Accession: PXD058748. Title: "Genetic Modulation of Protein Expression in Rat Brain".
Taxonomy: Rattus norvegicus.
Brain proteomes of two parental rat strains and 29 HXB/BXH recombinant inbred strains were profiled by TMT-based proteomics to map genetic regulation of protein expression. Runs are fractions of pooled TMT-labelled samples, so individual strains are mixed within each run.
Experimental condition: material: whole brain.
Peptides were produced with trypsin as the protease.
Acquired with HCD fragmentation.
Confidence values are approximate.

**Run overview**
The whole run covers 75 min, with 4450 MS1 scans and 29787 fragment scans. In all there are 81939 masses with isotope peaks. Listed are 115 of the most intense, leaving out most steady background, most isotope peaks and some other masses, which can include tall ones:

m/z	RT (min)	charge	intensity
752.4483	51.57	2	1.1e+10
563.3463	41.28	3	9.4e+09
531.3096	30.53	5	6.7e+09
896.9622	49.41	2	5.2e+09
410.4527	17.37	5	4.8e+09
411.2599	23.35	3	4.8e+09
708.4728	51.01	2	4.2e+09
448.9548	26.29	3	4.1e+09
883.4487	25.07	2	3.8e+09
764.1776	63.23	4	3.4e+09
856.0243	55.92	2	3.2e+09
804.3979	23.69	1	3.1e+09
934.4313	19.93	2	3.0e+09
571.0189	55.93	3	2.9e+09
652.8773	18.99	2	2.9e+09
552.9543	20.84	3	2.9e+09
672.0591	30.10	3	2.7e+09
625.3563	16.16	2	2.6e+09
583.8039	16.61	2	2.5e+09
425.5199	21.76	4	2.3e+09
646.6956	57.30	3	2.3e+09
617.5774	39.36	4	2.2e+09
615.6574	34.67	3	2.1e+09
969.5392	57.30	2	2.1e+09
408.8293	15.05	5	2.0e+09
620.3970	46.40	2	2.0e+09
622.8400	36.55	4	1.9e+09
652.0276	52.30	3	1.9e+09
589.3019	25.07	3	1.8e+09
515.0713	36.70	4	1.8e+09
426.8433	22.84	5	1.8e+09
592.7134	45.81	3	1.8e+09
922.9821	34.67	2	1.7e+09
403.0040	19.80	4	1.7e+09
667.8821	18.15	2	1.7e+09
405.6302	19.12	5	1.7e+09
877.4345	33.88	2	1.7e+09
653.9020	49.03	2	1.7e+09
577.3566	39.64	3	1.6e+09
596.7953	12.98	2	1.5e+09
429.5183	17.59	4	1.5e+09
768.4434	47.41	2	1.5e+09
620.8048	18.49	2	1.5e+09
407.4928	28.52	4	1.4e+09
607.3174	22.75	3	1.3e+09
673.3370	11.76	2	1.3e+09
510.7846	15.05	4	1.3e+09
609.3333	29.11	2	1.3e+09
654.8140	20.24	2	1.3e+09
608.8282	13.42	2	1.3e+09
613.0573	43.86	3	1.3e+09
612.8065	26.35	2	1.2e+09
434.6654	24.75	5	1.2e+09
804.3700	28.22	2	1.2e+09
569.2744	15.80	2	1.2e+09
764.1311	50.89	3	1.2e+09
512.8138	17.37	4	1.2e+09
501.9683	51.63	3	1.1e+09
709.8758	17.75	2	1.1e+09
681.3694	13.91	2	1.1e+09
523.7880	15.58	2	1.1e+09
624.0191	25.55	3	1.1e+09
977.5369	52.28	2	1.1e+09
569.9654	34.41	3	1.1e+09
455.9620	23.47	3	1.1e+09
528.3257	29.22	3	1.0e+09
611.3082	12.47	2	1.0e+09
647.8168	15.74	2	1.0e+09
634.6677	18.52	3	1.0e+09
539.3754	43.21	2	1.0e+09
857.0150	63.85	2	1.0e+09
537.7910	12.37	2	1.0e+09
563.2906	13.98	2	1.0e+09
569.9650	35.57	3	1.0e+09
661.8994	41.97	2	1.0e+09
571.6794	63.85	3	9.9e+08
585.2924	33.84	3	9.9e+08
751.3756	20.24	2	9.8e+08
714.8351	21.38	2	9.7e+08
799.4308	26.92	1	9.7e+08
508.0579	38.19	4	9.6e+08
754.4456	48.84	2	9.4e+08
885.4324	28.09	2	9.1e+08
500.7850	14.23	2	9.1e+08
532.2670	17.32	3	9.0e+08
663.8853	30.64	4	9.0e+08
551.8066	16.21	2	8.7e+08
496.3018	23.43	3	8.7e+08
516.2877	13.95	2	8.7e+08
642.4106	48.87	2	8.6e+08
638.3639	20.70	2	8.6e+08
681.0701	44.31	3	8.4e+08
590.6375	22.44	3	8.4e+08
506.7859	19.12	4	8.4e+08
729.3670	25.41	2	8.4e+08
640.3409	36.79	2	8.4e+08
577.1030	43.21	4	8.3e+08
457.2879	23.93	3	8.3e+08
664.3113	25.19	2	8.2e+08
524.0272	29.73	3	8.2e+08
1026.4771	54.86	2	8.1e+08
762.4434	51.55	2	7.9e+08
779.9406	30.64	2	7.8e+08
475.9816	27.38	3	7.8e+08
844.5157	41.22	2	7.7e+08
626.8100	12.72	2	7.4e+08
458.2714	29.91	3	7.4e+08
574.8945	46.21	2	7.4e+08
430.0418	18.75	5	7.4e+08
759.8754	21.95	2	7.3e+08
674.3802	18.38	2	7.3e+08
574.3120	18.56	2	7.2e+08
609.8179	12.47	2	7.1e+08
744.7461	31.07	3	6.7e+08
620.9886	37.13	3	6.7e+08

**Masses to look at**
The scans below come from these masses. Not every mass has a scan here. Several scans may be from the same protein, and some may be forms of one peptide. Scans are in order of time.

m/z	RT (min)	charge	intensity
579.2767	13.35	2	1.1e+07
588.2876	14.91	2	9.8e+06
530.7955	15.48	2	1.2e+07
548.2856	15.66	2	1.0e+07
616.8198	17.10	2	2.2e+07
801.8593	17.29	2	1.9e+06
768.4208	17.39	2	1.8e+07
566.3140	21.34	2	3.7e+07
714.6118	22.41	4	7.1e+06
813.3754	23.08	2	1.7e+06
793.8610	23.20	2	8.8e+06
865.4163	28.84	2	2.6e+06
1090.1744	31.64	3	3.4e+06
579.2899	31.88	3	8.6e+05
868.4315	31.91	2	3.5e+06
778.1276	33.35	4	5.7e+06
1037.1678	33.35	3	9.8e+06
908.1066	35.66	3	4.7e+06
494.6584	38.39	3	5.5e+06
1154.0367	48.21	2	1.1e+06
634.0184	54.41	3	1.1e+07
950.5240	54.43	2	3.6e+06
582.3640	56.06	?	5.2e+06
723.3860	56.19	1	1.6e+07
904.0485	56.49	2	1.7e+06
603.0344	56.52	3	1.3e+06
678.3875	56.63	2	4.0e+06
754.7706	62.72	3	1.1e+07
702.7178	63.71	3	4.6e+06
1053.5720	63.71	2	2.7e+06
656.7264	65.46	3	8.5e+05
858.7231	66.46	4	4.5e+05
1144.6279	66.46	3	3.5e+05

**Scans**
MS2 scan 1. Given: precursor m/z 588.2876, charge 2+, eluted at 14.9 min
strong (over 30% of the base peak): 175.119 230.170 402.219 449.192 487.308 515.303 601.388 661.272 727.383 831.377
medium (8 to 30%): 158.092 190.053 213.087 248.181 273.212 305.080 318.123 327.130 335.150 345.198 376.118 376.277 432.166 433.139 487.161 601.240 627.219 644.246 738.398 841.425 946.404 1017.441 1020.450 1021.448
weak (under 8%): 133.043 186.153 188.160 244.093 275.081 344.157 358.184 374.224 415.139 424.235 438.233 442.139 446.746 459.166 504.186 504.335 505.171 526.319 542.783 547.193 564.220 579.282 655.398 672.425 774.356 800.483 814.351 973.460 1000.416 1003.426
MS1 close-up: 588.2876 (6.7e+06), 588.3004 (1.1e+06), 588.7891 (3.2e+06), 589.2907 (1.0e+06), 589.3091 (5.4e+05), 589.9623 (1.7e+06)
Peak identities:
175.12 → y1
335.15 → y2
449.19 → y3
564.22 → y4
661.27 → y5
774.36 → y6
831.38 → y7
345.20 → b1
402.22 → b2
515.30 → b3
727.38 → b5
841.43 → b6
158.09 → y1-NH3
318.12 → y2-NH3
432.17 → y3-NH3
547.19 → y4-NH3
644.25 → y5-NH3
814.35 → y7-NH3
374.22 → a2
487.31 → a3
579.28 → prec-H2O 2+
213.09 → internal PD
275.08 → internal NC(cam)
327.13 → internal PDN
487.16 → internal PDNC(cam)
133.04 → imm(C(cam))
230.17 → tag ion
Proposed sequence: (tmt)-DGLPDNC(cam)R
Confidence: firm
Next best: none
Protein: Trafficking protein particle complex subunit 8 (Trappc8, F1M9W9)

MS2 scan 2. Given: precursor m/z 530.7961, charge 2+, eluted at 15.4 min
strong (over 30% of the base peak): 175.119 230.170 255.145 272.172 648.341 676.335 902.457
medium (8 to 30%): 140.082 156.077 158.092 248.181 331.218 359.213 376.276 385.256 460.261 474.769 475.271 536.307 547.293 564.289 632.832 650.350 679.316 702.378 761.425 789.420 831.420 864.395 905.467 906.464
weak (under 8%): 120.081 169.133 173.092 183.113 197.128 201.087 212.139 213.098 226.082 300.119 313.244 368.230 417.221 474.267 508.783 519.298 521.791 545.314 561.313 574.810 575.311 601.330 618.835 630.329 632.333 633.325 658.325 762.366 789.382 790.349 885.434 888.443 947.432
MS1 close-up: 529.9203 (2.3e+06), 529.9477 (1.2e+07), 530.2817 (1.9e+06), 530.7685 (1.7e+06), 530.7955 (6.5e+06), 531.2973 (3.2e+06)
Peak identities:
175.12 → y1
272.17 → y2
385.26 → y3
601.33 → y5
702.38 → y6
359.21 → b1
460.26 → b2
547.29 → b3
676.34 → b4
789.42 → b5
158.09 → y1-NH3
255.15 → y2-NH3
368.23 → y3-NH3
658.33 → b4-H2O
331.22 → a1
519.30 → a3
648.34 → a4
761.43 → a5
521.79 → prec-H2O 2+
230.17 → tag ion
Proposed sequence: (tmt)-ETSELPR
Confidence: firm
Next best: none
Protein: Chloride channel CLIC-like protein 1 (Clcc1, Q9WU61)

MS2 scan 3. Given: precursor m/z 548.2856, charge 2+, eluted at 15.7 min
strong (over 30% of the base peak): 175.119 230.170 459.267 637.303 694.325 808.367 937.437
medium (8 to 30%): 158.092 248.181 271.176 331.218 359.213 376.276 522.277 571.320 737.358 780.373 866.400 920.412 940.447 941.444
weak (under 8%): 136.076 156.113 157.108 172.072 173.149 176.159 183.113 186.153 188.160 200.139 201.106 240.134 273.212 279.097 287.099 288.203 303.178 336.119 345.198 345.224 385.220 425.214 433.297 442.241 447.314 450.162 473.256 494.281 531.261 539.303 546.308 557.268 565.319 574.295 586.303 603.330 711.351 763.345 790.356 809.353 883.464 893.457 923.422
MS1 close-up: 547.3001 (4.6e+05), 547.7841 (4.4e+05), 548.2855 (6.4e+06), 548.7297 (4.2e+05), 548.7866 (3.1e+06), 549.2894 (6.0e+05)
Peak identities:
175.12 → y1
288.20 → y2
459.27 → y4
574.30 → y5
737.36 → y6
359.21 → b1
522.28 → b2
637.30 → b3
694.33 → b4
808.37 → b5
157.11 → y1-H2O
158.09 → y1-NH3
271.18 → y2-NH3
385.22 → y3-NH3
442.24 → y4-NH3
557.27 → y5-NH3
790.36 → b5-H2O
331.22 → a1
494.28 → a2
780.37 → a5
172.07 → internal GN
279.10 → internal YD
287.10 → internal DGN
336.12 → internal YDG
450.16 → internal YDGN
136.08 → imm(Y)
230.17 → tag ion
Proposed sequence: (tmt)-EYDGNIR
Confidence: firm
Next best: none
Protein: Dual E2 ubiquitin-conjugating enzyme/E3 ubiquitin-protein ligase BIRC6 (Birc6, A0A0G2JZ53)

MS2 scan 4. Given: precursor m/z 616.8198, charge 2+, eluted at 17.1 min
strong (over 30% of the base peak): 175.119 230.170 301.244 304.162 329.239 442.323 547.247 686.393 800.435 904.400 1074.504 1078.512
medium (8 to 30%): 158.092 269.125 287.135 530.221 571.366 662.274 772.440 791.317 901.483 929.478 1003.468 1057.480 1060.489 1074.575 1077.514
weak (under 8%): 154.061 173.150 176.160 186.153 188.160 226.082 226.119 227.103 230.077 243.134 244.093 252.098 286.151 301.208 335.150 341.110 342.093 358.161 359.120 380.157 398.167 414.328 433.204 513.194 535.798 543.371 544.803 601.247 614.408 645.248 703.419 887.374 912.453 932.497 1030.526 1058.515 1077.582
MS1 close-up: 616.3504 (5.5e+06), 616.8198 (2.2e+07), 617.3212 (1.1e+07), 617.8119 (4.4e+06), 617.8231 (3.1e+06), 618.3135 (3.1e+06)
Peak identities:
175.12 → y1
304.16 → y2
433.20 → y3
547.25 → y4
662.27 → y5
791.32 → y6
904.40 → y7
329.24 → b1
442.32 → b2
571.37 → b3
686.39 → b4
800.44 → b5
929.48 → b6
1058.52 → b7
158.09 → y1-NH3
286.15 → y2-H2O
287.14 → y2-NH3
530.22 → y4-NH3
645.25 → y5-NH3
887.37 → y7-NH3
912.45 → b6-NH3
301.24 → a1
414.33 → a2
543.37 → a3
772.44 → a5
901.48 → a6
1030.53 → a7
226.08 → internal NE-H2O
230.08 → internal DN
243.13 → internal LE
244.09 → internal NE
341.11 → internal EDN-H2O
358.16 → internal LED
359.12 → internal EDN
230.17 → tag ion
Proposed sequence: (tmt)-VLEDNEER
Confidence: firm
Next best: none
Protein: Glutamate decarboxylase 2 (Gad2, Q05683)

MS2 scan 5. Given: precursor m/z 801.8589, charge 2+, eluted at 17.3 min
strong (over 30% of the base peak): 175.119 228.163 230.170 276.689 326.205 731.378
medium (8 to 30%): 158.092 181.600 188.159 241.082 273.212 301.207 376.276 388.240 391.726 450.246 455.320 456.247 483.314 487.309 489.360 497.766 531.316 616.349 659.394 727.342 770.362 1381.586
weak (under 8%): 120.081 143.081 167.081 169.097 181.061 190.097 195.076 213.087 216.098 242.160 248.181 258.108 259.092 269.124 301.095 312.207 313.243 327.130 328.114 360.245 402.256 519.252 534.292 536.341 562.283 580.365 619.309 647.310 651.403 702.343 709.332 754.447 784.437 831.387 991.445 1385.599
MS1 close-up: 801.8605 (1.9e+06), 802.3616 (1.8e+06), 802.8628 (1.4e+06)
Peak identities:
175.12 → y1
450.25 → y3
301.21 → b1
402.26 → b2
562.28 → b3
619.31 → b4
158.09 → y1-NH3
702.34 → b5-CH4SO
831.39 → b6-CH4SO
273.21 → a1
534.29 → a3
120.08 → imm(F)
230.17 → tag ion
Proposed sequence: (tmt)-ATC(cam)GM(ox)EEEQFR
Confidence: firm
Next best: none
Protein: Dedicator of cyto-kinesis 3 (Dock3, F1M4N6)

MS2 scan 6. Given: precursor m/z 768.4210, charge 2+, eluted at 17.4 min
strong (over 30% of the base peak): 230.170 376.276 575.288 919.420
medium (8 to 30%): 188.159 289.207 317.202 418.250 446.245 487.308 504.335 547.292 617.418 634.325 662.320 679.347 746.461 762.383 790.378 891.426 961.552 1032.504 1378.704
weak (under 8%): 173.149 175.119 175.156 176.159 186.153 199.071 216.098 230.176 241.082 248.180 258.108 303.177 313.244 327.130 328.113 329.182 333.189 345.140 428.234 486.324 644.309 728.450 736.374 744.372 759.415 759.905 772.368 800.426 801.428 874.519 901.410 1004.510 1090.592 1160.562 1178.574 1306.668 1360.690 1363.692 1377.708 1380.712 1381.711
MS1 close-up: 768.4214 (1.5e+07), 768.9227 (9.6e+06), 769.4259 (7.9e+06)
Peak identities:
376.28 → y1
504.34 → y2
617.42 → y3
746.46 → y4
874.52 → y5
961.55 → y6
1090.59 → y7
317.20 → b1
446.25 → b2
575.29 → b3
662.32 → b4
790.38 → b5
919.42 → b6
1032.50 → b7
1160.56 → b8
486.32 → y2-H2O
487.31 → y2-NH3
728.45 → y4-H2O
428.23 → b2-H2O
644.31 → b4-H2O
772.37 → b5-H2O
901.41 → b6-H2O
289.21 → a1
418.25 → a2
547.29 → a3
634.33 → a4
762.38 → a5
891.43 → a6
1004.51 → a7
759.42 → prec-H2O 2+
759.91 → prec-NH3 2+
216.10 → internal SQ
258.11 → internal QE
327.13 → internal ESQ-H2O
345.14 → internal ESQ
230.17 → tag ion
Proposed sequence: (tmt)-SEESQEIQK(tmt)
Confidence: firm
Next best: none
Protein: Rho-associated protein kinase 2 (Rock2, Q62868)

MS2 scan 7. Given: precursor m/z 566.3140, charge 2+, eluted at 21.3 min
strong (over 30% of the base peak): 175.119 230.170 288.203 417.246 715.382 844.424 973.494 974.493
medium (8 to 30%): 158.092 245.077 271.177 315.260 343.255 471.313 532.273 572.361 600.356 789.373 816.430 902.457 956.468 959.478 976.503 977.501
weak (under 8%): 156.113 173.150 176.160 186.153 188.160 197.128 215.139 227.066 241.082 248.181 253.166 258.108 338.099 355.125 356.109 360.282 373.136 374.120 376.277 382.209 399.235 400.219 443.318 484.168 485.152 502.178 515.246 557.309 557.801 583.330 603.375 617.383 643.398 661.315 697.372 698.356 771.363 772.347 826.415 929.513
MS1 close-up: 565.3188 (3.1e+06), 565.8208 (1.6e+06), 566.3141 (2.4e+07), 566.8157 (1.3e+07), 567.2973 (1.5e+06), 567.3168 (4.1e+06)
Peak identities:
175.12 → y1
288.20 → y2
417.25 → y3
532.27 → y4
661.32 → y5
789.37 → y6
343.26 → b1
471.31 → b2
600.36 → b3
715.38 → b4
844.42 → b5
158.09 → y1-NH3
271.18 → y2-NH3
399.24 → y3-H2O
400.22 → y3-NH3
515.25 → y4-NH3
771.36 → y6-H2O
772.35 → y6-NH3
583.33 → b3-NH3
697.37 → b4-H2O
698.36 → b4-NH3
826.42 → b5-H2O
315.26 → a1
443.32 → a2
572.36 → a3
816.43 → a5
557.31 → prec-H2O 2+
557.80 → prec-NH3 2+
227.07 → internal ED-H2O
245.08 → internal ED
258.11 → internal QE
355.13 → internal QED-H2O
356.11 → internal EDE-H2O
373.14 → internal QED
374.12 → internal EDE
502.18 → internal QEDE
230.17 → tag ion
Proposed sequence: (tmt)-LQEDELR
Confidence: good
Next best: (tmt)-LQEDEIR, speculative
Protein: ADP-ribosylation factor 5 (Arf5, P84083) (or a close relative)

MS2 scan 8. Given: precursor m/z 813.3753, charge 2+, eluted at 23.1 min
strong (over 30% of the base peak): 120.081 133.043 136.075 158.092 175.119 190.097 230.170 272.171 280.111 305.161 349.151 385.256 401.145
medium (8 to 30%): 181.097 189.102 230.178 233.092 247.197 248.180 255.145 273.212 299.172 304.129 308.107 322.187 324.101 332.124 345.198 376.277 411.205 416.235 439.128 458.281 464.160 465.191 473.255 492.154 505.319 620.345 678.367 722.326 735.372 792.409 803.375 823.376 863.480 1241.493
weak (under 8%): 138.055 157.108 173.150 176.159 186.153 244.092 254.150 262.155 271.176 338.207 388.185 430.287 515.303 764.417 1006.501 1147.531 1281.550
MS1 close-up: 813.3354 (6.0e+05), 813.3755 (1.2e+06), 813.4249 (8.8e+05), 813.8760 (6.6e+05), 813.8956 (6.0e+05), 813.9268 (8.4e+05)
Peak identities:
175.12 → y1
272.17 → y2
385.26 → y3
823.38 → y6
1281.55 → y11
345.20 → b1
416.24 → b2
473.26 → b3
803.38 → b6
1241.49 → b9
157.11 → y1-H2O
158.09 → y1-NH3
255.15 → y2-NH3
439.13 → internal DC(cam)Y
133.04 → imm(C(cam))
136.08 → imm(Y)
230.17 → tag ion
Proposed sequence: (tmt)-DAGSQDC(cam)YDIPR
Confidence: firm
Next best: none
Protein: GRB2-associated binding protein 1 (Gab1, A0ABK0M2Z7)

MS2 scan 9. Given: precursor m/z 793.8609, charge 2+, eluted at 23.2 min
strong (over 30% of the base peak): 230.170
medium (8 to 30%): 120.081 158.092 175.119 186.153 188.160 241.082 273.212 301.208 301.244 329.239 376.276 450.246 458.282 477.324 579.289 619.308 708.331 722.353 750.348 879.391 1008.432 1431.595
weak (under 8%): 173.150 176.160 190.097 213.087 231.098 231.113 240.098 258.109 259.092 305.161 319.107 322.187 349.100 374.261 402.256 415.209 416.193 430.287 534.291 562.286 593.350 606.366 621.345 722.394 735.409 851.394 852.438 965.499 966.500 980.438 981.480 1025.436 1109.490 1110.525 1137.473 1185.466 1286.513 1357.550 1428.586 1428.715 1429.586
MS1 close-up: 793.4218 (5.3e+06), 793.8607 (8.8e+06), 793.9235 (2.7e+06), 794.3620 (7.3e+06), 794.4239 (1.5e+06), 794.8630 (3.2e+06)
Relative to scan 5, the neutral mass is about 16.00 Da lighter. Shared peaks include scan 5's b1, b2, b3, b4, y1 and y3.
Peak identities:
175.12 → y1
322.19 → y2
450.25 → y3
579.29 → y4
708.33 → y5
1025.44 → y8
1185.47 → y9
1286.51 → y10
301.21 → b1
402.26 → b2
562.29 → b3
619.31 → b4
750.35 → b5
879.39 → b6
1008.43 → b7
1137.47 → b8
158.09 → y1-NH3
305.16 → y2-NH3
273.21 → a1
374.26 → a2
534.29 → a3
722.35 → a5
851.39 → a6
980.44 → a7
319.11 → internal TC(cam)G
349.10 → internal C(cam)GM
120.08 → imm(F)
230.17 → tag ion
Proposed sequence: (tmt)-ATC(cam)GMEEEQFR
Confidence: firm
Next best: none
Protein: Dedicator of cyto-kinesis 3 (Dock3, F1M4N6)
Likely also present: (tmt)-VEYTEEETK(tmt) [z=2] - y1 376.28, b2 458.28, y2 477.32, y3 606.37, b3 621.35, b4 722.39, y4 735.41, y6 965.50

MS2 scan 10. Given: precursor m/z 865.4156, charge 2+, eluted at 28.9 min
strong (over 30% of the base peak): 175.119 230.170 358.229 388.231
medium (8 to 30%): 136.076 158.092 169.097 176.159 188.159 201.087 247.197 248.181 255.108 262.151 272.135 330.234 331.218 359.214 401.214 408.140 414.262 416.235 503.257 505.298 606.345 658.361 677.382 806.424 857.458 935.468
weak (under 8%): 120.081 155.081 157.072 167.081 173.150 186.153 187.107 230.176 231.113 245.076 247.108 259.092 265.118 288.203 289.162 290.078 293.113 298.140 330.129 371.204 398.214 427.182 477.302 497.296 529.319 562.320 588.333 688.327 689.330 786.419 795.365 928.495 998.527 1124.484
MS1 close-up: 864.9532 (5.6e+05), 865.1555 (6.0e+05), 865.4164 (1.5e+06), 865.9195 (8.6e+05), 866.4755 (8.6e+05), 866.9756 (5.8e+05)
Peak identities:
175.12 → y1
289.16 → y2
388.23 → y3
503.26 → y4
795.37 → y6
1124.48 → y9
358.23 → b1
505.30 → b2
606.35 → b3
677.38 → b4
806.42 → b5
935.47 → b6
158.09 → y1-NH3
272.14 → y2-NH3
371.20 → y3-NH3
588.33 → b3-H2O
330.23 → a1
477.30 → a2
201.09 → internal AE
245.08 → internal ED
259.09 → internal EE
265.12 → internal EY-CO
293.11 → internal EY
330.13 → internal AEE
408.14 → internal YED
120.08 → imm(F)
136.08 → imm(Y)
230.17 → tag ion
Proposed sequence: (tmt)-QFTAEEYEDVNR
Confidence: firm
Next best: none
Protein: Phospholipid-transporting ATPase (Atp11b, A0A8I6ATU1)

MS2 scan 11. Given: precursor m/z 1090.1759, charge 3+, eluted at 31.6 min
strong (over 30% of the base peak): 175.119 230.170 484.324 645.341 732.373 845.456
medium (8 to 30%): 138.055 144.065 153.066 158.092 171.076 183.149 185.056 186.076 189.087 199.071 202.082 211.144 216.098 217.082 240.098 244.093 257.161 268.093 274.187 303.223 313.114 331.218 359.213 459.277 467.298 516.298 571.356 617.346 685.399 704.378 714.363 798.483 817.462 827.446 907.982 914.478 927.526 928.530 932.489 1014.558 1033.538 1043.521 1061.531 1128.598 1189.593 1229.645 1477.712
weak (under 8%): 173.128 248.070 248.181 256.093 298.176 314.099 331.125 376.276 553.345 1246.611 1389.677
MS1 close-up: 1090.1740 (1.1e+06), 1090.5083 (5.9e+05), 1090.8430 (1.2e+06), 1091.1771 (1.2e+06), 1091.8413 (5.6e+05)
Peak identities:
175.12 → y1
274.19 → y2
484.32 → y4
571.36 → y5
685.40 → y6
798.48 → y7
927.53 → y8
1014.56 → y9
1128.60 → y10
1229.65 → y11
1389.68 → y12
331.22 → b1
459.28 → b2
516.30 → b3
645.34 → b4
732.37 → b5
845.46 → b6
932.49 → b7
1061.53 → b8
1189.59 → b9
1246.61 → b10
158.09 → y1-NH3
257.16 → y2-NH3
467.30 → y4-NH3
553.35 → y5-H2O
714.36 → b5-H2O
827.45 → b6-H2O
914.48 → b7-H2O
1043.52 → b8-H2O
303.22 → a1
617.35 → a4
704.38 → a5
817.46 → a6
1033.54 → a8
171.08 → internal ST-H2O
183.15 → internal PL-CO
189.09 → internal ST
199.07 → internal ES-H2O
202.08 → internal NS
211.14 → internal PL
216.10 → internal TN
217.08 → internal ES
244.09 → internal NE
248.07 → internal SC(cam)
298.18 → internal SPL
313.11 → internal TDN-H2O
331.13 → internal TDN
230.17 → tag ion
928.53 → y8 iso1
Proposed sequence: (tmt)-TQGESISEQGSTDNESC(cam)TNSELNSPLVR
Confidence: firm
Next best: none
Protein: Dual E2 ubiquitin-conjugating enzyme/E3 ubiquitin-protein ligase BIRC6 (Birc6, A0A0G2JZ53)

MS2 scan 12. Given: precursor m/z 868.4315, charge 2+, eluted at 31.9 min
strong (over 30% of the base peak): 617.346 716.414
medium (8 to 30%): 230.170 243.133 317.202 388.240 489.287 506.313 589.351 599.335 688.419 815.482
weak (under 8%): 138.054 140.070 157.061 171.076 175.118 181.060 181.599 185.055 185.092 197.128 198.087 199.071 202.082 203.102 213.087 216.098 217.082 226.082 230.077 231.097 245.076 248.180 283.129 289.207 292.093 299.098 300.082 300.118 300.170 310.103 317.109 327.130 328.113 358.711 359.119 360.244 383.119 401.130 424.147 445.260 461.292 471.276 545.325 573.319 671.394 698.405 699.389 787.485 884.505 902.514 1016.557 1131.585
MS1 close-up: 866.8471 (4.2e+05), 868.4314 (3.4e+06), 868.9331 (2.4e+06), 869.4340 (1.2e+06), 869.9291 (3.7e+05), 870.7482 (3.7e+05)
Peak identities:
317.20 → b1
388.24 → b2
489.29 → b3
617.35 → b4
716.41 → b5
815.48 → b6
902.51 → b7
1016.56 → b8
1131.59 → b9
243.13 → y2-H2O
471.28 → b3-H2O
599.34 → b4-H2O
698.41 → b5-H2O
699.39 → b5-NH3
884.51 → b7-H2O
289.21 → a1
360.24 → a2
461.29 → a3
589.35 → a4
688.42 → a5
787.49 → a6
198.09 → internal NT-H2O
202.08 → internal SN
203.10 → internal TE-CO
213.09 → internal TE-H2O
216.10 → internal NT
217.08 → internal DE-CO
230.08 → internal ND
231.10 → internal TE
245.08 → internal DE
299.10 → internal SND-H2O
317.11 → internal SND
359.12 → internal NDE
230.17 → tag ion
Proposed sequence: (tmt)-SATQVVSNDENTEL
Confidence: firm
Next best: none
Protein: Bridging integrator 2 (Bin2, Q68FR2)

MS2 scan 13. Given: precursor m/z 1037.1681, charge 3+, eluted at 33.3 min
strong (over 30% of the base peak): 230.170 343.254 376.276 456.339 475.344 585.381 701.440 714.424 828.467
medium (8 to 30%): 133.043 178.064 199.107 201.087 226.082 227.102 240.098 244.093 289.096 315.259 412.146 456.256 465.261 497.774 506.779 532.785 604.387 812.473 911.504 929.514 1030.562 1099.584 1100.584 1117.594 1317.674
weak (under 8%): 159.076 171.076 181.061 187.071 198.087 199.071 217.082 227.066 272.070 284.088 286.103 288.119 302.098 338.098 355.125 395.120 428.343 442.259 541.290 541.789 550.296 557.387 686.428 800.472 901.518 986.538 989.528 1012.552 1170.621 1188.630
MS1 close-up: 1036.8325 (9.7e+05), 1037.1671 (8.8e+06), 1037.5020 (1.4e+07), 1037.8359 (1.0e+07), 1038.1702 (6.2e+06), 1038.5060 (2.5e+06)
Peak identities:
376.28 → y1
475.34 → y2
604.39 → y3
701.44 → y4
989.53 → y6
343.25 → b1
456.34 → b2
585.38 → b3
714.42 → b4
828.47 → b5
929.51 → b6
1030.56 → b7
1117.59 → b8
1188.63 → b9
1317.67 → b10
812.47 → y5-NH3
911.50 → b6-H2O
1012.55 → b7-H2O
1099.58 → b8-H2O
1170.62 → b9-H2O
315.26 → a1
428.34 → a2
557.39 → a3
686.43 → a4
800.47 → a5
901.52 → a6
159.08 → internal SA
187.07 → internal GE
199.07 → internal SE-H2O
199.11 → internal PE-CO
201.09 → internal AE
217.08 → internal SE
226.08 → internal EN-H2O
227.10 → internal PE
244.09 → internal EN
284.09 → internal DGE-H2O
288.12 → internal SAE
289.10 → internal C(cam)Q
302.10 → internal DGE
133.04 → imm(C(cam))
230.17 → tag ion
1100.58 → b8-H2O iso1
Proposed sequence: (tmt)-ILEENTTSAEASSEQDGEC(cam)QPEVK(tmt)
Confidence: firm
Next best: none
Protein: non-specific serine/threonine protein kinase (Srpk2, A0A8I6GM61)

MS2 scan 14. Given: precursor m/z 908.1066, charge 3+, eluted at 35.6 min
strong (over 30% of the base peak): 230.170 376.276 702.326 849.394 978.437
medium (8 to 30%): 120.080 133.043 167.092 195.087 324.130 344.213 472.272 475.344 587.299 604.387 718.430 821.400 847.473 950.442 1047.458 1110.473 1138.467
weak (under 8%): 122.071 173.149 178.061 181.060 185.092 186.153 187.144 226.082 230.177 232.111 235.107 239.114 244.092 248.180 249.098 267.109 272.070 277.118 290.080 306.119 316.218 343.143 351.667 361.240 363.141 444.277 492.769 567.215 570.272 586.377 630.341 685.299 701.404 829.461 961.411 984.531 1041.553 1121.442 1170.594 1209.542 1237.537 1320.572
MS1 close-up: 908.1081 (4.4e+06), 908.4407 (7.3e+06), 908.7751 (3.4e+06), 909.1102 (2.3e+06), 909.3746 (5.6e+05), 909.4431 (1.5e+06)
Peak identities:
376.28 → y1
475.34 → y2
604.39 → y3
718.43 → y4
847.47 → y5
984.53 → y6
492.77 → y6 2+
1041.55 → y7
1170.59 → y8
344.21 → b1
472.27 → b2
587.30 → b3
702.33 → b4
849.39 → b5
978.44 → b6
1138.47 → b7
1237.54 → b8
586.38 → y3-H2O
701.40 → y4-NH3
829.46 → y5-H2O
570.27 → b3-NH3
685.30 → b4-NH3
961.41 → b6-NH3
1121.44 → b7-NH3
1320.57 → b9-H2O
316.22 → a1
444.28 → a2
821.40 → a5
950.44 → a6
1110.47 → a7
1209.54 → a8
167.09 → internal GH-CO
195.09 → internal GH
239.11 → internal HE-CO
244.09 → internal QD
249.10 → internal HE-H2O
267.11 → internal HE
272.07 → internal EC(cam)-H2O
277.12 → internal FE
290.08 → internal EC(cam)
306.12 → internal EGH-H2O
324.13 → internal EGH
120.08 → imm(F)
133.04 → imm(C(cam))
230.17 → tag ion
Proposed sequence: (tmt)-NQDDFEC(cam)VTTLEGHENEVK(tmt)
Confidence: firm
Next best: none
Protein: Probable cytosolic iron-sulfur protein assembly protein CIAO1 (Ciao1, Q5M7T1)

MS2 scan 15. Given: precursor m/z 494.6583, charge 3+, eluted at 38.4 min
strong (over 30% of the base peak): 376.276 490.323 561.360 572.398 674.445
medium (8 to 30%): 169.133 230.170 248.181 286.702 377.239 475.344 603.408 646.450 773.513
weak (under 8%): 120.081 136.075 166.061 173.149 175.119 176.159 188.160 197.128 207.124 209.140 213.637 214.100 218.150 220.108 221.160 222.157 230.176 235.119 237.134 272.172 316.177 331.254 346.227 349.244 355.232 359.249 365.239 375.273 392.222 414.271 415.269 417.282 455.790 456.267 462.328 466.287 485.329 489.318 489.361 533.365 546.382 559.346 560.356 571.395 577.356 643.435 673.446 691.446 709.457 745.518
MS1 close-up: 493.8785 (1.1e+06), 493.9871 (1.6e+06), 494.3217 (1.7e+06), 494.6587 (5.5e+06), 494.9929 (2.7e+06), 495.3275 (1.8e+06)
Peak identities:
376.28 → y1
475.34 → y2
572.40 → y3
286.70 → y3 2+
709.46 → y4
355.23 → y4 2+
377.24 → b1
490.32 → b2
561.36 → b3
674.45 → b4
773.51 → b5
455.79 → b6 2+
359.25 → y1-NH3
691.45 → y4-H2O
349.24 → a1
462.33 → a2
533.37 → a3
646.45 → a4
745.52 → a5
169.13 → internal PV-CO
197.13 → internal PV
207.12 → internal HP-CO
209.14 → internal VH-CO
235.12 → internal HP
237.13 → internal VH
120.08 → imm(F)
230.17 → tag ion
Proposed sequence: (tmt)-FLAIVHPVK(tmt)
Confidence: firm
Next best: none
Protein: Uracil nucleotide/cysteinyl leukotriene receptor (Gpr17, Q09QM4)

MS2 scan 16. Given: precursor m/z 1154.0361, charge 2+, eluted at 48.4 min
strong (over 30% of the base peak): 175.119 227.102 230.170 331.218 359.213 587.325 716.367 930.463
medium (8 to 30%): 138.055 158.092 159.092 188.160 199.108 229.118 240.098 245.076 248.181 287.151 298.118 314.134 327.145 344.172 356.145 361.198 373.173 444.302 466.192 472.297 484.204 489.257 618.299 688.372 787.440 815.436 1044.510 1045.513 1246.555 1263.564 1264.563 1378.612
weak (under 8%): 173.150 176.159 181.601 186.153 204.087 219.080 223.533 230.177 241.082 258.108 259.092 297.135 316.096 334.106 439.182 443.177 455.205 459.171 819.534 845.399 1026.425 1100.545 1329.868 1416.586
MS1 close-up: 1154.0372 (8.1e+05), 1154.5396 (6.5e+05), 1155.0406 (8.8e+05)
Peak identities:
175.12 → y1
361.20 → y2
489.26 → y3
618.30 → y4
1044.51 → y8
359.21 → b1
472.30 → b2
587.33 → b3
716.37 → b4
815.44 → b5
930.46 → b6
1263.56 → b9
158.09 → y1-NH3
344.17 → y2-NH3
331.22 → a1
444.30 → a2
688.37 → a4
787.44 → a5
199.11 → internal PE-CO
219.08 → internal MS
227.10 → internal PE
229.12 → internal ID
240.10 → internal EQ-H2O
241.08 → internal EE-H2O
245.08 → internal DE
258.11 → internal EQ
259.09 → internal EE
314.13 → internal SPE
316.10 → internal DMS-H2O
334.11 → internal DMS
356.15 → internal PEE
443.18 → internal SPEE
459.17 → internal DEVD
484.20 → internal PEEQ
159.09 → imm(W)
230.17 → tag ion
1045.51 → y8 iso1
1264.56 → b9 iso1
Proposed sequence: (tmt)-EIDEVDMSDLSPEEQWR
Confidence: firm
Next best: none
Protein: Ring finger protein 121 (Rnf121, A0A8I6AJW1)

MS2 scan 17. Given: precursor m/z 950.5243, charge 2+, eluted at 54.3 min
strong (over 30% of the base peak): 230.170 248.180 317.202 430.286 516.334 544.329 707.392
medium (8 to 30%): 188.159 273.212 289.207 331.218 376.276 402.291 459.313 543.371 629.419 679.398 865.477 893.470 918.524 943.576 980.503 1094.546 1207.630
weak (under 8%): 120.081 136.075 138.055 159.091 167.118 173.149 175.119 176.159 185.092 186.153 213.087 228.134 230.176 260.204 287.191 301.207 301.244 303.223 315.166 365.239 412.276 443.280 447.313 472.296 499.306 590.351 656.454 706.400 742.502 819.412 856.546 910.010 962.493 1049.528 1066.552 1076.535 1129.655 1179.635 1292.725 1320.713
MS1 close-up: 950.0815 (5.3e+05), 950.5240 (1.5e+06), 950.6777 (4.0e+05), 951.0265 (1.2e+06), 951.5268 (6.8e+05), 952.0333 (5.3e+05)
Peak identities:
376.28 → y1
317.20 → b1
430.29 → b2
544.33 → b3
707.39 → b4
893.47 → b5
980.50 → b6
1094.55 → b7
1207.63 → b8
1320.71 → b9
459.31 → y2-CH4SO
629.42 → y4-CH4SO
742.50 → y5-CH4SO
856.55 → y6-CH4SO
943.58 → y7-CH4SO
1129.66 → y8-CH4SO
412.28 → b2-H2O
962.49 → b6-H2O
1076.54 → b7-H2O
289.21 → a1
402.29 → a2
516.33 → a3
679.40 → a4
865.48 → a5
1066.55 → a7
1179.64 → a8
1292.73 → a9
918.52 → prec-CH4SO 2+
228.13 → internal LN
315.17 → internal SNL
136.08 → imm(Y)
159.09 → imm(W)
230.17 → tag ion
Proposed sequence: (tmt)-SLNYWSNLLGM(ox)K(tmt)
Confidence: firm
Next best: none
Protein: Glyoxalase domain-containing protein 4 (Glod4, Q5I0D1)

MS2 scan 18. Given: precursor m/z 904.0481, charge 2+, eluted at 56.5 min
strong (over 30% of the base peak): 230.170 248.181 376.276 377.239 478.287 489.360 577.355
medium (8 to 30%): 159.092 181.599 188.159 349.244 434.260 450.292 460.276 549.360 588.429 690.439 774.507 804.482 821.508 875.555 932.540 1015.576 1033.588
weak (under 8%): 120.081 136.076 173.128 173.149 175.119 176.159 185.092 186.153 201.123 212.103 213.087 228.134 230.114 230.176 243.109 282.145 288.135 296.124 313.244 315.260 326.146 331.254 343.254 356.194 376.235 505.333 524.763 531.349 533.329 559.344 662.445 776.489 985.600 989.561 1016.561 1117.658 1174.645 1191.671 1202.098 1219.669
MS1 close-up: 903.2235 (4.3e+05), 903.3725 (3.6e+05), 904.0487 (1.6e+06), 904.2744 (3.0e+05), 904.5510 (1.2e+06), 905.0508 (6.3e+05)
Peak identities:
376.28 → y1
489.36 → y2
588.43 → y3
774.51 → y4
875.56 → y5
1117.66 → y7
377.24 → b1
478.29 → b2
577.36 → b3
690.44 → b4
804.48 → b5
932.54 → b6
1033.59 → b7
1219.67 → b8
985.60 → y6-H2O
460.28 → b2-H2O
559.34 → b3-H2O
1015.58 → b7-H2O
1016.56 → b7-NH3
349.24 → a1
450.29 → a2
549.36 → a3
662.45 → a4
776.49 → a5
1191.67 → a8
173.13 → internal TV-CO
201.12 → internal TV
212.10 → internal QT-H2O
228.13 → internal LN
230.11 → internal QT
243.11 → internal NQ
288.14 → internal TW
356.19 → internal LNQ
120.08 → imm(F)
159.09 → imm(W)
230.17 → tag ion
Proposed sequence: (tmt)-FTVLNQTWVLK(tmt)
Confidence: firm
Next best: none
Protein: Zinc finger TRAF-type-containing protein 1 (Zftraf1, P0DW89)

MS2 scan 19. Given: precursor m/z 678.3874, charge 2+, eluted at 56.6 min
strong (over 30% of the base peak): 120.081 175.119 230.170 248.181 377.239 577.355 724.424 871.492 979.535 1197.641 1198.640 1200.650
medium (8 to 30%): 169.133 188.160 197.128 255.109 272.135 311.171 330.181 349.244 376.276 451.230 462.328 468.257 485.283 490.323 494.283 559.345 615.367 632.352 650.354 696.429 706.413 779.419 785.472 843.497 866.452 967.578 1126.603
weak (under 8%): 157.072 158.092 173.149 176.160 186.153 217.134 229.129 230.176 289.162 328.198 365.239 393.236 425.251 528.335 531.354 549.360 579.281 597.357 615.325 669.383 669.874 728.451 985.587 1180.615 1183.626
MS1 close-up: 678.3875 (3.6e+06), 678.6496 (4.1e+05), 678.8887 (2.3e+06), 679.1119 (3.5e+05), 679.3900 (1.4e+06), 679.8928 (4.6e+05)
Peak identities:
175.12 → y1
289.16 → y2
485.28 → y4
632.35 → y5
779.42 → y6
866.45 → y7
979.54 → y8
377.24 → b1
490.32 → b2
577.36 → b3
724.42 → b4
871.49 → b5
158.09 → y1-NH3
272.14 → y2-NH3
468.26 → y4-NH3
615.33 → y5-NH3
559.35 → b3-H2O
706.41 → b4-H2O
349.24 → a1
462.33 → a2
549.36 → a3
696.43 → a4
843.50 → a5
669.38 → prec-H2O 2+
669.87 → prec-NH3 2+
169.13 → internal PV-CO
197.13 → internal PV
311.17 → internal PVN
120.08 → imm(F)
230.17 → tag ion
Proposed sequence: (tmt)-FLSFFPVNR
Confidence: firm
Next best: none
Protein: Sacsin (Sacs, D4A1D3)

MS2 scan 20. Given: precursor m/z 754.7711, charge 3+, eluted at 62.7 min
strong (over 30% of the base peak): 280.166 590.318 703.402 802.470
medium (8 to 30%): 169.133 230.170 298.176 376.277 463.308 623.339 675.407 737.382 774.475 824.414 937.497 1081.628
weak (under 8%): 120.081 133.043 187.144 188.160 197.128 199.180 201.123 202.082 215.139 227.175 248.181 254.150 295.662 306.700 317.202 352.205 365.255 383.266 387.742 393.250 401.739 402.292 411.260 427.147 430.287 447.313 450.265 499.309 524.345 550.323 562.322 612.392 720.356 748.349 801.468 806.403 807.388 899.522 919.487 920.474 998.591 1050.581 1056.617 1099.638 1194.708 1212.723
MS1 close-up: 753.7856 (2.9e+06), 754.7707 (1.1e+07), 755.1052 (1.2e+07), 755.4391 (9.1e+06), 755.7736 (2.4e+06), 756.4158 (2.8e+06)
Peak identities:
376.28 → y1
463.31 → y2
623.34 → y3
737.38 → y4
824.41 → y5
937.50 → y6
1050.58 → y7
317.20 → b1
430.29 → b2
590.32 → b3
703.40 → b4
802.47 → b5
899.52 → b6
998.59 → b7
1099.64 → b8
1212.72 → b9
720.36 → y4-NH3
806.40 → y5-H2O
807.39 → y5-NH3
919.49 → y6-H2O
920.47 → y6-NH3
1081.63 → b8-H2O
1194.71 → b9-H2O
402.29 → a2
562.32 → a3
675.41 → a4
774.48 → a5
169.13 → internal VP-CO
187.14 → internal TL-CO
197.13 → internal VP
199.18 → internal LL-CO
201.12 → internal VT
202.08 → internal SN
215.14 → internal TL
227.18 → internal LL
280.17 → internal PVT-H2O
298.18 → internal PVT
411.26 → internal PVTL
524.35 → internal PVTLL
133.04 → imm(C(cam))
230.17 → tag ion
Proposed sequence: (tmt)-SLC(cam)LVPVTLLLSNC(cam)SK(tmt)
Confidence: firm
Next best: none
Protein: Trafficking protein particle complex subunit 8 (Trappc8, F1M9W9)

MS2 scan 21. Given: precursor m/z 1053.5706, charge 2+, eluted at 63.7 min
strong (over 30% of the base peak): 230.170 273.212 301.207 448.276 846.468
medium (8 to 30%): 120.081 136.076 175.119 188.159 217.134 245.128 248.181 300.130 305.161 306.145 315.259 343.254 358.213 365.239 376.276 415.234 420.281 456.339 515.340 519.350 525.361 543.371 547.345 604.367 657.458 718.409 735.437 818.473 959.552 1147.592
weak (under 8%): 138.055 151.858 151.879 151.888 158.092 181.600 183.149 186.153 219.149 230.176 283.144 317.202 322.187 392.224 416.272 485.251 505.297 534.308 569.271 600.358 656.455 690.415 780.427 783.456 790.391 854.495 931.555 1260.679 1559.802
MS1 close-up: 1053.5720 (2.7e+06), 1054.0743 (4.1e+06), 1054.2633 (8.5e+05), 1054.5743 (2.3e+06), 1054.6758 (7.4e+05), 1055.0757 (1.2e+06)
Peak identities:
175.12 → y1
322.19 → y2
485.25 → y3
790.39 → y6
1147.59 → y9
1260.68 → y10
1559.80 → y13
301.21 → b1
448.28 → b2
547.35 → b3
604.37 → b4
718.41 → b5
846.47 → b6
959.55 → b7
158.09 → y1-NH3
305.16 → y2-NH3
569.27 → y4-NH3
273.21 → a1
420.28 → a2
519.35 → a3
690.42 → a5
818.47 → a6
931.56 → a7
217.13 → internal PF-CO
245.13 → internal PF
300.13 → internal GNQ
306.15 → internal GFT
358.21 → internal LPF
415.23 → internal PFIG
120.08 → imm(F)
136.08 → imm(Y)
230.17 → tag ion
Proposed sequence: (tmt)-AFVGNQLPFIGFTYFR
Confidence: firm
Next best: none
Protein: Rho-associated protein kinase 2 (Rock2, Q62868)

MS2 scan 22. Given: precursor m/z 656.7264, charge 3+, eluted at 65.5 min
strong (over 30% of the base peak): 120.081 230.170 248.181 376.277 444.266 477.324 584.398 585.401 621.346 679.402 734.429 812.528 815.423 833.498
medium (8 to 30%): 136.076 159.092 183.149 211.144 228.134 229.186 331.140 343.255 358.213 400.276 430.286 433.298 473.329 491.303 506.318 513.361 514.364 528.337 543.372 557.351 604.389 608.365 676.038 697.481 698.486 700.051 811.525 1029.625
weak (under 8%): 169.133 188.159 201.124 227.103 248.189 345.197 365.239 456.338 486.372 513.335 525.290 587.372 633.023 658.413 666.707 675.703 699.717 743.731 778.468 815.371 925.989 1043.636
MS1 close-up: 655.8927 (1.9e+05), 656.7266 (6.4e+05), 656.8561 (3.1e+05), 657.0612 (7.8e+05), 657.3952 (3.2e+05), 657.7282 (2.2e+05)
Peak identities:
376.28 → y1
477.32 → y2
608.37 → y3
679.40 → y4
778.47 → y5
506.32 → b2
621.35 → b3
734.43 → b4
833.50 → b5
1043.64 → b7
365.24 → a1
358.21 → internal PLF
120.08 → imm(F)
136.08 → imm(Y)
230.17 → tag ion
Proposed sequence: (tmt)-YIDLVPLFVAMTK(tmt)
Confidence: firm
Next best: none
Protein: WD repeat-containing protein 35 (Wdr35, A6N6J5)

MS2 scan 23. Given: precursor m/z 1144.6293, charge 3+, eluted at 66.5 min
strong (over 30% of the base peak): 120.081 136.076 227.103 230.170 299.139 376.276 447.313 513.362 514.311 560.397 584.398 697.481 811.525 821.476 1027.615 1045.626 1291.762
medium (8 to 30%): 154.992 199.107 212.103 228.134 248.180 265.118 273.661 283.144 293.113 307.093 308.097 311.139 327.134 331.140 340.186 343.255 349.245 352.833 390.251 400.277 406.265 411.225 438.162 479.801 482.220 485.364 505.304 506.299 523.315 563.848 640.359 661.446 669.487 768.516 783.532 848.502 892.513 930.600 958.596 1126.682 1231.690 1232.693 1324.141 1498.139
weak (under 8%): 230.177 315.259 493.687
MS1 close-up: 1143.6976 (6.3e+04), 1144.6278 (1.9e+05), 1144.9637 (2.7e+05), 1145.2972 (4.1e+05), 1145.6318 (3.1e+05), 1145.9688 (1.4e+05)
Peak identities:
376.28 → y1
447.31 → y2
560.40 → y3
661.45 → y4
821.48 → y5
892.51 → y6
1231.69 → y9
343.26 → b1
400.28 → b2
513.36 → b3
584.40 → b4
697.48 → b5
811.53 → b6
958.60 → b7
1045.63 → b8
1291.76 → b10
1027.62 → b8-H2O
1126.68 → b9-H2O
315.26 → a1
485.36 → a3
669.49 → a5
783.53 → a6
930.60 → a7
199.11 → internal PE-CO
212.10 → internal NP
227.10 → internal PE
228.13 → internal LN
265.12 → internal YE-CO
283.14 → internal FY-CO
293.11 → internal YE
299.14 → internal YY-CO
311.14 → internal FY
327.13 → internal YY
340.19 → internal PEL
411.23 → internal PELA
120.08 → imm(F)
136.08 → imm(Y)
230.17 → tag ion
Proposed sequence: (tmt)-LGLALNFSVFYYEILNNPELAC(cam)TLAK(tmt)
Confidence: firm
Next best: none
Protein: 14-3-3 protein theta (Ywhaq, P68255)

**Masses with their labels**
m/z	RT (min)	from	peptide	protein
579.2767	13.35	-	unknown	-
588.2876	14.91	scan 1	(tmt)-DGLPDNC(cam)R	Trappc8
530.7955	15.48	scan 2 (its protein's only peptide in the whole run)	(tmt)-ETSELPR	Clcc1 (rests on one peptide)
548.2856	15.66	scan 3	(tmt)-EYDGNIR	Birc6
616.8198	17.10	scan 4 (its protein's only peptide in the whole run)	(tmt)-VLEDNEER	Gad2 (rests on one peptide)
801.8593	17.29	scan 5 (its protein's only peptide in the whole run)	(tmt)-ATC(cam)GM(ox)EEEQFR	Dock3 (rests on one peptide)
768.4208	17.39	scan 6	(tmt)-SEESQEIQK(tmt)	Rock2
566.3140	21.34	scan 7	(tmt)-LQEDELR	Arf5 (or a close relative)
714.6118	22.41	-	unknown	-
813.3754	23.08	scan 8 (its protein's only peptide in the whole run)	(tmt)-DAGSQDC(cam)YDIPR	Gab1 (rests on one peptide)
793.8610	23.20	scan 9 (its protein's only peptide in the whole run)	(tmt)-ATC(cam)GMEEEQFR	Dock3 (rests on one peptide)
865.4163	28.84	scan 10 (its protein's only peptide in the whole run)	(tmt)-QFTAEEYEDVNR	Atp11b (rests on one peptide)
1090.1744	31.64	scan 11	(tmt)-TQGESISEQGSTDNESC(cam)TNSELNSPLVR	Birc6
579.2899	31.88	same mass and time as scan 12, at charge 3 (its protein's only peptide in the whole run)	(tmt)-SATQVVSNDENTEL	Bin2 (rests on one peptide)
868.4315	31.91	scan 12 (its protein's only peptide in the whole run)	(tmt)-SATQVVSNDENTEL	Bin2 (rests on one peptide)
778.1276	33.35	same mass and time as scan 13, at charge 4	(tmt)-ILEENTTSAEASSEQDGEC(cam)QPEVK(tmt)	Srpk2
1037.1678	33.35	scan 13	(tmt)-ILEENTTSAEASSEQDGEC(cam)QPEVK(tmt)	Srpk2
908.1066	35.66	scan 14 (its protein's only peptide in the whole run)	(tmt)-NQDDFEC(cam)VTTLEGHENEVK(tmt)	Ciao1 (rests on one peptide)
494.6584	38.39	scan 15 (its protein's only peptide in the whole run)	(tmt)-FLAIVHPVK(tmt)	Gpr17 (rests on one peptide)
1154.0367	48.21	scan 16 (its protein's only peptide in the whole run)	(tmt)-EIDEVDMSDLSPEEQWR	Rnf121 (rests on one peptide)
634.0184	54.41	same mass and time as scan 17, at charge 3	(tmt)-SLNYWSNLLGM(ox)K(tmt)	Glod4
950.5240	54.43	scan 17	(tmt)-SLNYWSNLLGM(ox)K(tmt)	Glod4
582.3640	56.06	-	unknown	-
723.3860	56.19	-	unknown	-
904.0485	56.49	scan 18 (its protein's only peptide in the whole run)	(tmt)-FTVLNQTWVLK(tmt)	Zftraf1 (rests on one peptide)
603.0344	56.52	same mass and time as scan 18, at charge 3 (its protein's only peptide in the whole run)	(tmt)-FTVLNQTWVLK(tmt)	Zftraf1 (rests on one peptide)
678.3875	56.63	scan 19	(tmt)-FLSFFPVNR	Sacs
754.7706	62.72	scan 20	(tmt)-SLC(cam)LVPVTLLLSNC(cam)SK(tmt)	Trappc8
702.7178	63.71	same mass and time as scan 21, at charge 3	(tmt)-AFVGNQLPFIGFTYFR	Rock2
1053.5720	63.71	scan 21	(tmt)-AFVGNQLPFIGFTYFR	Rock2
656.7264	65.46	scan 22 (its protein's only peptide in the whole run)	(tmt)-YIDLVPLFVAMTK(tmt)	Wdr35 (rests on one peptide)
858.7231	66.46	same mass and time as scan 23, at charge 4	(tmt)-LGLALNFSVFYYEILNNPELAC(cam)TLAK(tmt)	Ywhaq
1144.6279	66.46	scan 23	(tmt)-LGLALNFSVFYYEILNNPELAC(cam)TLAK(tmt)	Ywhaq

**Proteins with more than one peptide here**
- Scans 1 and 20: 2 peptides of Trafficking protein particle complex subunit 8 (Trappc8, F1M9W9). These scans cover residues 289-296 and 1333-1348 of its 1440 residues.
- Scans 3 and 11: 2 peptides of Dual E2 ubiquitin-conjugating enzyme/E3 ubiquitin-protein ligase BIRC6 (Birc6, A0A0G2JZ53). These scans cover residues 657-684 and 4818-4824 of its 4949 residues.
- Scans 6 and 21: 2 peptides of Rho-associated protein kinase 2 (Rock2, Q62868). These scans cover residues 402-417 and 439-447 of its 1388 residues.